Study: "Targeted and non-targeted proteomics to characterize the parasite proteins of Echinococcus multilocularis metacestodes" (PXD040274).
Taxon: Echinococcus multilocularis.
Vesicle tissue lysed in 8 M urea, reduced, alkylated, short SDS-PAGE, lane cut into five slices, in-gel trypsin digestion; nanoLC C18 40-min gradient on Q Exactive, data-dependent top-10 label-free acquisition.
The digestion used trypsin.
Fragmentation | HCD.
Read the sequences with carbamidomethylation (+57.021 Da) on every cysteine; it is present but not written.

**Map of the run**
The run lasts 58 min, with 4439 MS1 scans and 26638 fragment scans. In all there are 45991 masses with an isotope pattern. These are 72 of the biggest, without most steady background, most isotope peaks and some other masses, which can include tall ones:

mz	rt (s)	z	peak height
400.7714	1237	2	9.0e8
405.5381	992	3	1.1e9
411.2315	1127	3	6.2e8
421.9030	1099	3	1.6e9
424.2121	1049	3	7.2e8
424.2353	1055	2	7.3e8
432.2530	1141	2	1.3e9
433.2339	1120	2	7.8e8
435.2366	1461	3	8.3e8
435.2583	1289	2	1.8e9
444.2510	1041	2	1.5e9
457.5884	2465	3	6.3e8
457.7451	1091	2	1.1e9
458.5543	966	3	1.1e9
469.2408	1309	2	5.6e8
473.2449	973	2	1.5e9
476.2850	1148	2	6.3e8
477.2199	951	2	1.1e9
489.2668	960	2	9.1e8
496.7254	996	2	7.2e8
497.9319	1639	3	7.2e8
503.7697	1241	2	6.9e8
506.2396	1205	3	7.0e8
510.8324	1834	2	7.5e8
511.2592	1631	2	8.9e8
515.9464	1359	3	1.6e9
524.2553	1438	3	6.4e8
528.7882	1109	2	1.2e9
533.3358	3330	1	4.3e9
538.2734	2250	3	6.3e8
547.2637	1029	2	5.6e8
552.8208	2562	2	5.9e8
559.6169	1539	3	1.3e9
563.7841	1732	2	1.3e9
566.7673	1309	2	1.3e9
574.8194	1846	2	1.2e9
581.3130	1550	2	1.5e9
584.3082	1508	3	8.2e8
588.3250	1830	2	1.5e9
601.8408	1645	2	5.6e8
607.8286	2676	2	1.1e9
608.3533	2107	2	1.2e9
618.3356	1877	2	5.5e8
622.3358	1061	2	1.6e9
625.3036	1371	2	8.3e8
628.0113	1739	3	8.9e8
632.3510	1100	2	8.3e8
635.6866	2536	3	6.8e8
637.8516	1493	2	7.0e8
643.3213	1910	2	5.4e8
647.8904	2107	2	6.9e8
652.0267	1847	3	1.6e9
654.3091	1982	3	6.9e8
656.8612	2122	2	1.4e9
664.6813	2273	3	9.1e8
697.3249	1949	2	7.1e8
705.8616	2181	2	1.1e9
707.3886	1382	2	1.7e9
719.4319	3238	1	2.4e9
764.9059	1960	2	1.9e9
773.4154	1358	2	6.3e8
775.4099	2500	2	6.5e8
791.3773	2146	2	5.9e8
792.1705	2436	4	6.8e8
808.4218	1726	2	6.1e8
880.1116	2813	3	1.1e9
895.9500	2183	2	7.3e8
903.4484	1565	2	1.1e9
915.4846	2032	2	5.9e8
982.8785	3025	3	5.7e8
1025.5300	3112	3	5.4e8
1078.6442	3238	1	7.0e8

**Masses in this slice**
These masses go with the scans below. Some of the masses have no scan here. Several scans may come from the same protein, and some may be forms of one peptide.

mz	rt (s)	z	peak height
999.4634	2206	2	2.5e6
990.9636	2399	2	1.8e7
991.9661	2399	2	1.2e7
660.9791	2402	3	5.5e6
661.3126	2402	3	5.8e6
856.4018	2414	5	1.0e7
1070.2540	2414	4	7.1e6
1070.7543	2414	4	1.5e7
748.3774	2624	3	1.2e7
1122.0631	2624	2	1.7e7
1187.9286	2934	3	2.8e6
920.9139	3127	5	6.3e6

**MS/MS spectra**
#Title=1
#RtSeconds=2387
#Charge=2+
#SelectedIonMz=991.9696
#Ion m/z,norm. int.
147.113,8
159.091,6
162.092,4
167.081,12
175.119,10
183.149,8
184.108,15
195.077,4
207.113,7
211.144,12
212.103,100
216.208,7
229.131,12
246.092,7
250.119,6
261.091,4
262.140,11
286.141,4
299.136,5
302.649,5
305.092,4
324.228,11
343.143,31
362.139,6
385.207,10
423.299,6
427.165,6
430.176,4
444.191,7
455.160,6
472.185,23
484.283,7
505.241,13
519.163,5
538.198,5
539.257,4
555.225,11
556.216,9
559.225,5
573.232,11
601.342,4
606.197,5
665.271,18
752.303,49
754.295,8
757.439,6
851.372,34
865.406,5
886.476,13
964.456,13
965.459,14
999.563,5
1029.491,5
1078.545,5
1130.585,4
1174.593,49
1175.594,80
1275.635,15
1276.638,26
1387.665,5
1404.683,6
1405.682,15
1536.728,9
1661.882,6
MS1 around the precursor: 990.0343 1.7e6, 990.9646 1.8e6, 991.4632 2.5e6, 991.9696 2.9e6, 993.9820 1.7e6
Assigned peaks: y1+ (147.11); y2+ (262.14); y4+ (505.24); y5+ (665.27); y6+ (752.30); y7+ (851.37); y8+ (964.46); y10+ (1174.59); y11+ (1275.64); y12+ (1404.68); y12-NH3+ (1387.67); y15-NH3++ (865.41); a2+ (207.11); SPN internal (299.14); SCG internal (305.09); PLI internal (324.23); PNM internal (343.14); MET internal (362.14); PLIV internal (423.30); SPNM internal (430.18); PNME internal (472.19); CGWD internal (519.16); PNMET internal (573.23); immonium W (159.09); y8+ isotope (965.46); y10+ isotope (1175.59); y11+ isotope (1276.64); y12+ isotope (1405.68)
Rank 1: FSPNMETPLIVSCGWDK selected as M+2 [0.99]
Protein: Small ribosomal subunit protein RACK1 (EmuJ_001132500, A0A068YN68)

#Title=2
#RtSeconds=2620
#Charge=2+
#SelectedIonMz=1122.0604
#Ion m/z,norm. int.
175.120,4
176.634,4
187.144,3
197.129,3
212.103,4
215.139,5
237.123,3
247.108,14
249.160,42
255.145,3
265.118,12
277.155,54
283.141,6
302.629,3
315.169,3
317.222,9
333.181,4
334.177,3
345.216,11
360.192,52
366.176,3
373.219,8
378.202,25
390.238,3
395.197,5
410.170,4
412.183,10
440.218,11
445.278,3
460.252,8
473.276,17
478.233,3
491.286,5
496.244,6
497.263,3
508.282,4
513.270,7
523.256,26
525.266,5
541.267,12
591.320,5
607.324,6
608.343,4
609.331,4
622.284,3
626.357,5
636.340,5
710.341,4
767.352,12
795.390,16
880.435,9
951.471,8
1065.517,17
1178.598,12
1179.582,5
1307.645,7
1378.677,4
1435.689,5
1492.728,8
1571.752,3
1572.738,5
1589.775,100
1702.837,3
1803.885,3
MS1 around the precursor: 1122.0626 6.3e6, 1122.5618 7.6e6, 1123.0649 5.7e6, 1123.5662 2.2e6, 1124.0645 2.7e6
Assigned peaks: y1+ (175.12); y3+ (373.22); y4+ (460.25); y5+ (607.32); y6+ (767.35); y7+ (880.44); y8+ (951.47); y11+ (1307.65); y12+ (1378.68); y13+ (1435.69); y14+ (1492.73); y15+ (1589.78); y15++ (795.39); y16+ (1702.84); y17+ (1803.89); b2+ (277.16); b3+ (440.22); b4+ (541.27); b10+ (1065.52); b11+ (1178.60); y15-H2O+ (1571.75); y15-NH3+ (1572.74); b4-H2O+ (523.26); b5-H2O+ (636.34); a2+ (249.16); a4+ (513.27); TL-CO internal (187.14); TL-H2O internal (197.13); PGG internal (212.10); TL internal (215.14); YT-CO internal (237.12); YT-H2O internal (247.11); YT internal (265.12); PGGA internal (283.14); LYT-H2O internal (360.19); LYT internal (378.20); PGGAE internal (412.18); LYTL internal (491.29); PGGAEI internal (525.27)
Rank 1: YLYTLPGGAEINALCFSPTR [0.99]
Protein: Small ribosomal subunit protein RACK1 (EmuJ_001132500, A0A068YN68)

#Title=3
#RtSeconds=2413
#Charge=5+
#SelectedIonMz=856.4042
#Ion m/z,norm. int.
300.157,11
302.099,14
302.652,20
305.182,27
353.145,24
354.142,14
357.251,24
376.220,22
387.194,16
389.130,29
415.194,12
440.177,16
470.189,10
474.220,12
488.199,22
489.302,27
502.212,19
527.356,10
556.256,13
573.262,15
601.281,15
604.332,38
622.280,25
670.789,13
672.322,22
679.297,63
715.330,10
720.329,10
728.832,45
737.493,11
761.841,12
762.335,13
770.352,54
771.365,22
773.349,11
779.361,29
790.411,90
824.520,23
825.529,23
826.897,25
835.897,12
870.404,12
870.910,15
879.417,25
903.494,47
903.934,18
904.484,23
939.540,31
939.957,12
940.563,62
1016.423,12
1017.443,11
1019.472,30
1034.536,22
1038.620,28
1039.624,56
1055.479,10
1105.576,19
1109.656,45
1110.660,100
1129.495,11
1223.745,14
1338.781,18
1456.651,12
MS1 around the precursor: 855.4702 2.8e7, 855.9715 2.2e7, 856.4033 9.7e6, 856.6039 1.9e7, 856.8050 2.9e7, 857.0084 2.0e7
Assigned peaks: y3+ (305.18); y4+ (376.22); y5+ (489.30); y6+ (604.33); y7+ (790.41); y8+ (903.49); y9+ (1034.54); y10+ (1105.58); y17++ (903.93); y19++ (1019.47); b3+ (354.14); b9+ (1016.42); b10+ (1129.50); b11++ (622.28); b11+++ (415.19); b12++ (679.30); b13+ (1456.65); b13++ (728.83); b14++ (779.36); b15++ (835.90); b16++ (879.42); y7-NH3++ (387.19); b10-H2O++ (556.26); b12-NH3++ (670.79); b13-NH3++ (720.33); b14-H2O++ (770.35); b15-H2O++ (826.90); b16-H2O++ (870.40); b16-NH3++ (870.91); b20-H2O++ (1055.48); DLA internal (300.16)
Rank 1: TDHFGHTGYLNNVTISPDGTLCASGGKDEQAMLWDLAASK [0.90]
Protein: Small ribosomal subunit protein RACK1 (EmuJ_001132500, A0A068YN68)
Another precursor seems to contribute: VSGEDIAVDSPIGLLPK/2 at m/z 855.47, with y3+ (357.25); b5+ (488.20); y5+ (527.36); b6+ (601.28); b7+ (672.32); y7+ (737.49); y8+ (824.52); y10+ (1038.62); y11+ (1109.66)

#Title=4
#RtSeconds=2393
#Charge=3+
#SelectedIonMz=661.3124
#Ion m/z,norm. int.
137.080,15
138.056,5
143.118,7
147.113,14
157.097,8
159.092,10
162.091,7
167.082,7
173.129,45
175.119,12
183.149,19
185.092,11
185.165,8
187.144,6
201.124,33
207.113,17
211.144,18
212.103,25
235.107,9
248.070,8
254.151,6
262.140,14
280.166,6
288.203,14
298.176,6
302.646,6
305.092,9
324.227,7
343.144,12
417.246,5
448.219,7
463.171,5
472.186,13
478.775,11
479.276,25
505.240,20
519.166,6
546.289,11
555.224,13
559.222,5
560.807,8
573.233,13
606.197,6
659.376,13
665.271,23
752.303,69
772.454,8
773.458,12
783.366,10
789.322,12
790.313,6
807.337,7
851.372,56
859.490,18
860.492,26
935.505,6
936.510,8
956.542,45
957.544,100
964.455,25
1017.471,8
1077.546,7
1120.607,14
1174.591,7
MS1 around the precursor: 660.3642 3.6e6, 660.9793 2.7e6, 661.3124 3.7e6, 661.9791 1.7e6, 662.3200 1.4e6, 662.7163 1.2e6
Assigned peaks: y1+ (147.11); y2+ (262.14); y3+ (448.22); y4+ (505.24); y5+ (665.27); y6+ (752.30); y7+ (851.37); y8+ (964.46); y9+ (1077.55); y10+ (1174.59); b2+ (235.11); b7+ (807.34); b9+ (1017.47); b7-H2O+ (789.32); b7-NH3+ (790.31); a2+ (207.11); SCG internal (305.09); PLI internal (324.23); PNM internal (343.14); PNME internal (472.19); CGWD internal (519.17); PNMET internal (573.23); immonium W (159.09)
Rank 1: FSPNMETPLIVSCGWDK selected as M+1 [0.99]
Protein: Small ribosomal subunit protein RACK1 (EmuJ_001132500, A0A068YN68)

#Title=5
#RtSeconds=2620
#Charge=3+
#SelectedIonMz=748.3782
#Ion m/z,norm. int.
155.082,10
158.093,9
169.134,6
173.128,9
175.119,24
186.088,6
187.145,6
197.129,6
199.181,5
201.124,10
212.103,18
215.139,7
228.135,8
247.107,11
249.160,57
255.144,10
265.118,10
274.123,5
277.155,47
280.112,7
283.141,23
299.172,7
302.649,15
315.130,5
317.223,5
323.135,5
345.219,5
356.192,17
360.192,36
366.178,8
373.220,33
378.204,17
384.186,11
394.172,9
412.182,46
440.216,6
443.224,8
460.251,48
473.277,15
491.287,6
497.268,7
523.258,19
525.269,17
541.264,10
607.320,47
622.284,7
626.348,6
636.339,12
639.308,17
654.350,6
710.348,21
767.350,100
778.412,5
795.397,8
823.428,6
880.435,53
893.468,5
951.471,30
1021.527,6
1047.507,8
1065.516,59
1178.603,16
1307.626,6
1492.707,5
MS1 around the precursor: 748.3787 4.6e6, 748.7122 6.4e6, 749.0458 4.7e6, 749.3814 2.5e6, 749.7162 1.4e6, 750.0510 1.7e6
Same neutral mass as scan 2, in a different charge state and at about the same time. The peaks in common include scan 2's y4+, y5+, y6+, y7+, y8+, y11+, y14+ and y15++.
Assigned peaks: y1+ (175.12); y3+ (373.22); y4+ (460.25); y5+ (607.32); y6+ (767.35); y7+ (880.44); y8+ (951.47); y11+ (1307.63); y14+ (1492.71); y15++ (795.40); b2+ (277.16); b3+ (440.22); b4+ (541.26); b5+ (654.35); b10+ (1065.52); b11+ (1178.60); y1-NH3+ (158.09); y3-NH3+ (356.19); y4-NH3+ (443.22); b4-H2O+ (523.26); b5-H2O+ (636.34); b10-H2O+ (1047.51); a2+ (249.16); PG internal (155.08); NA internal (186.09); TL-CO internal (187.15); TL-H2O internal (197.13); PGG internal (212.10); TL internal (215.14); IN internal (228.14); YT-H2O internal (247.11); YT internal (265.12); LC internal (274.12); PGGA internal (283.14); INA internal (299.17); GGAE internal (315.13); LYT-H2O internal (360.19); LYT internal (378.20); PGGAE internal (412.18); LYTL internal (491.29); PGGAEI internal (525.27)
Rank 1: YLYTLPGGAEINALCFSPTR [0.99]
Protein: Small ribosomal subunit protein RACK1 (EmuJ_001132500, A0A068YN68)

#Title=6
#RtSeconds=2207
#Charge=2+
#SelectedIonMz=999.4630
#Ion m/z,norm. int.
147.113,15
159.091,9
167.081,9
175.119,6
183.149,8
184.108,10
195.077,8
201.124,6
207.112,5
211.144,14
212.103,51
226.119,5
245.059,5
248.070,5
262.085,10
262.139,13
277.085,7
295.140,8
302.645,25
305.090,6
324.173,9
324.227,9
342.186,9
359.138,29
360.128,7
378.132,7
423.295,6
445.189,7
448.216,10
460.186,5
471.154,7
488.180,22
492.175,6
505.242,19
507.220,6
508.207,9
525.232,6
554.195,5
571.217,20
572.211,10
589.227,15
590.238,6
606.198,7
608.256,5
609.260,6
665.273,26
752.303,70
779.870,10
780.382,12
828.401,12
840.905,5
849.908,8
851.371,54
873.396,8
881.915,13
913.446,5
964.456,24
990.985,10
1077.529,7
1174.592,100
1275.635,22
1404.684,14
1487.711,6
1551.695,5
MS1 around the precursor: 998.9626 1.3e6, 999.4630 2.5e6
Assigned peaks: y1+ (147.11); y2+ (262.14); y3+ (448.22); y4+ (505.24); y5+ (665.27); y6+ (752.30); y7+ (851.37); y8+ (964.46); y9+ (1077.53); y10+ (1174.59); y11+ (1275.64); y12+ (1404.68); y13+ (1551.70); y15++ (881.92); y13-CH4SO+ (1487.71); y15-CH4SO++ (849.91); y15-NH3++ (873.40); a2+ (207.11); PL-CO internal (183.15); PN-CO internal (184.11); PL internal (211.14); PN internal (212.10); SC internal (248.07); NM[Oxidation] internal (262.09); M[Oxidation]E internal (277.09); SCG internal (305.09); PLI internal (324.23); PNM[Oxidation] internal (359.14); M[Oxidation]ET internal (378.13); PLIV internal (423.30); PNM[Oxidation]E internal (488.18); NM[Oxidation]ET internal (492.18); PNM[Oxidation]ET internal (589.23); immonium W (159.09)
Rank 1: FSPNM[Oxidation]ETPLIVSCGWDK selected as M+1 [0.99]
Protein: Small ribosomal subunit protein RACK1 (EmuJ_001132500, A0A068YN68)

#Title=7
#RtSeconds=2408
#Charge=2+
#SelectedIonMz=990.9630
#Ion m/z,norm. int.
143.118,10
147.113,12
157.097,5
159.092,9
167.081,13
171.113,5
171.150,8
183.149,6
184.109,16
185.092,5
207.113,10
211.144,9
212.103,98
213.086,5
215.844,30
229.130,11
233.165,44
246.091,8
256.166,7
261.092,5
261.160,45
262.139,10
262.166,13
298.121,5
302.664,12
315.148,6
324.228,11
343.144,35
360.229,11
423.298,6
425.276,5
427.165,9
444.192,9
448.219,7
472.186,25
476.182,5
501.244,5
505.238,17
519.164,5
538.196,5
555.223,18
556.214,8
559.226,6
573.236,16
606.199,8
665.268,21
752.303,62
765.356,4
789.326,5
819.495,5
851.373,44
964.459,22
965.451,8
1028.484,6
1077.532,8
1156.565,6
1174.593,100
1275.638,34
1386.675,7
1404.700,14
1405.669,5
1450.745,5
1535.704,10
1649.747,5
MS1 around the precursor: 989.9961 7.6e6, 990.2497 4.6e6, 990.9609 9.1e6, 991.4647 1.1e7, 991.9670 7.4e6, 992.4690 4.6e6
Assigned peaks: y1+ (147.11); y2+ (262.14); y3+ (448.22); y4+ (505.24); y5+ (665.27); y6+ (752.30); y7+ (851.37); y8+ (964.46); y9+ (1077.53); y10+ (1174.59); y11+ (1275.64); y12+ (1404.70); y13+ (1535.70); y14+ (1649.75); y10-H2O+ (1156.57); y12-H2O+ (1386.68); b5-H2O+ (559.23); b7-H2O+ (789.33); a2+ (207.11); SP-CO internal (157.10); SP-H2O internal (167.08); PL-CO internal (183.15); PN-CO internal (184.11); SP internal (185.09); PL internal (211.14); PN internal (212.10); NM internal (246.09); ME internal (261.09); PLI internal (324.23); PNM internal (343.14); PLIV internal (423.30); TPLI internal (425.28); PNME internal (472.19); NMET internal (476.18); CGWD internal (519.16); PNMET internal (573.24); immonium W (159.09)
Rank 1: FSPNMETPLIVSCGWDK [0.99]
Protein: Small ribosomal subunit protein RACK1 (EmuJ_001132500, A0A068YN68)

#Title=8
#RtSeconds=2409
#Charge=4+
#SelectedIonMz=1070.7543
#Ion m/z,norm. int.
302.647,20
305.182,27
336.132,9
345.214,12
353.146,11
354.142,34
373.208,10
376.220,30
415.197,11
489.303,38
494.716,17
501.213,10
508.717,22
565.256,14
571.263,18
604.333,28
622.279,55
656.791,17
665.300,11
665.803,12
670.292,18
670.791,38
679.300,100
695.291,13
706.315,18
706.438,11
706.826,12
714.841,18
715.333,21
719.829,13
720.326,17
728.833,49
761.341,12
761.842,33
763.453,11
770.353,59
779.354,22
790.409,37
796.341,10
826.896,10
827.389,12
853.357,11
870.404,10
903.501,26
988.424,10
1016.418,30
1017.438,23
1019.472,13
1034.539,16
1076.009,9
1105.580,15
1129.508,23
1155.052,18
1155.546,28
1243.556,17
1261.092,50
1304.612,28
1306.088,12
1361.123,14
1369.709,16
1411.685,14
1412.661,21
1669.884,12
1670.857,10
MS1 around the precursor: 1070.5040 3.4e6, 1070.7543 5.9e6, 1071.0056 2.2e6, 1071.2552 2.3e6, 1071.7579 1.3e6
Assigned peaks: y3+ (305.18); y4+ (376.22); y5+ (489.30); y6+ (604.33); y7+ (790.41); y8+ (903.50); y9+ (1034.54); y10+ (1105.58); y19++ (1019.47); y20++ (1076.01); y22++ (1155.05); y24++ (1261.09); y25++ (1304.61); y27++ (1411.69); b3+ (354.14); b4+ (501.21); b6+ (695.29); b7+ (796.34); b8+ (853.36); b9+ (1016.42); b9++ (508.72); b10+ (1129.51); b10++ (565.26); b11+ (1243.56); b11++ (622.28); b12++ (679.30); b13++ (728.83); b14++ (779.35); b3-H2O+ (336.13); b12-H2O++ (670.29); b12-NH3++ (670.79); b13-H2O++ (719.83); b13-NH3++ (720.33); b15-H2O++ (826.90); b15-NH3++ (827.39); b16-H2O++ (870.40); a9+ (988.42); LWD internal (415.20); y22++ isotope (1155.55)
Rank 1: TDHFGHTGYLNNVTISPDGTLCASGGKDEQAMLWDLAASK selected as M+2 [0.99]
Protein: Small ribosomal subunit protein RACK1 (EmuJ_001132500, A0A068YN68)

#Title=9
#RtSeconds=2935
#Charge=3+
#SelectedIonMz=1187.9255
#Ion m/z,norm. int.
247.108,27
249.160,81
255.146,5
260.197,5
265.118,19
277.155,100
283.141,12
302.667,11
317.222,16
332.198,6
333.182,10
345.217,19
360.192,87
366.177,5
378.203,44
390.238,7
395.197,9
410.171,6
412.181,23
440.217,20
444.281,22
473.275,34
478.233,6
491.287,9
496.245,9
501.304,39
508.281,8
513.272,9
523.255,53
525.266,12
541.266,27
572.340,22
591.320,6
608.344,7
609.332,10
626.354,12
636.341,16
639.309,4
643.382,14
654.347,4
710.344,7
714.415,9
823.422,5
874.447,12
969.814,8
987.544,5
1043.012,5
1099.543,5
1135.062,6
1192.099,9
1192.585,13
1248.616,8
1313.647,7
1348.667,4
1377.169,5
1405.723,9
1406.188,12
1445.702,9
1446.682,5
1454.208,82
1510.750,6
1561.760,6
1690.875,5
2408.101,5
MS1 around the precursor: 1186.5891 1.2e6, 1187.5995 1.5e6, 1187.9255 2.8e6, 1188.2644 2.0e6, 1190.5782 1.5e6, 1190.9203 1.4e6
Assigned peaks: y2+ (260.20); y4+ (444.28); y5+ (501.30); y6+ (572.34); y7+ (643.38); y8+ (714.42); y9+ (874.45); y10+ (987.54); y15+ (1690.88); y18++ (1043.01); y19++ (1099.54); y20++ (1135.06); y21++ (1192.10); y22++ (1248.62); y24++ (1348.67); y25++ (1377.17); y27++ (1454.21); y28++ (1510.75); b2+ (277.16); b3+ (440.22); b4+ (541.27); b5+ (654.35); y7-NH3+ (626.35); y27-NH3++ (1445.70); b4-H2O+ (523.26); b5-H2O+ (636.34); a2+ (249.16); a4+ (513.27); YT-H2O internal (247.11); YT internal (265.12); PGGA internal (283.14); LYT-H2O internal (360.19); LYT internal (378.20); PGGAE internal (412.18); LYTL internal (491.29); PGGAEI internal (525.27)
Rank 1: YLYTLPGGAEINALCFSPTRYWLCAAAGPSIK selected as M+1 [0.95]
Protein: Small ribosomal subunit protein RACK1 (EmuJ_001132500, A0A068YN68)

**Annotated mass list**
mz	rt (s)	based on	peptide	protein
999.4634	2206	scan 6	FSPNM[Oxidation]ETPLIVSCGWDK selected as M+1	Small ribosomal subunit protein RACK1 (A0A068YN68)
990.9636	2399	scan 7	FSPNMETPLIVSCGWDK	Small ribosomal subunit protein RACK1 (A0A068YN68)
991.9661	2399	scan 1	FSPNMETPLIVSCGWDK selected as M+2	Small ribosomal subunit protein RACK1 (A0A068YN68)
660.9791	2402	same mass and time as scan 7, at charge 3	FSPNMETPLIVSCGWDK	Small ribosomal subunit protein RACK1 (A0A068YN68)
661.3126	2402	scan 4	FSPNMETPLIVSCGWDK selected as M+1	Small ribosomal subunit protein RACK1 (A0A068YN68)
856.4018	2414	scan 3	TDHFGHTGYLNNVTISPDGTLCASGGKDEQAMLWDLAASK	Small ribosomal subunit protein RACK1 (A0A068YN68)
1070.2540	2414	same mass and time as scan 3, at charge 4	TDHFGHTGYLNNVTISPDGTLCASGGKDEQAMLWDLAASK	Small ribosomal subunit protein RACK1 (A0A068YN68)
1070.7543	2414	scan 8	TDHFGHTGYLNNVTISPDGTLCASGGKDEQAMLWDLAASK selected as M+2	Small ribosomal subunit protein RACK1 (A0A068YN68)
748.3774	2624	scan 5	YLYTLPGGAEINALCFSPTR	Small ribosomal subunit protein RACK1 (A0A068YN68)
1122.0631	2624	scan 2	YLYTLPGGAEINALCFSPTR	Small ribosomal subunit protein RACK1 (A0A068YN68)
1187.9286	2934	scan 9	YLYTLPGGAEINALCFSPTRYWLCAAAGPSIK selected as M+1	Small ribosomal subunit protein RACK1 (A0A068YN68)
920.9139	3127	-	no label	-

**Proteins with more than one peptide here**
- Scans 1, 2, 3, 4, 5, 6, 7, 8 and 9: 4 peptides of Small ribosomal subunit protein RACK1 (EmuJ_001132500, A0A068YN68). These scans cover residues 156-172 and 186-257 of its 320 residues.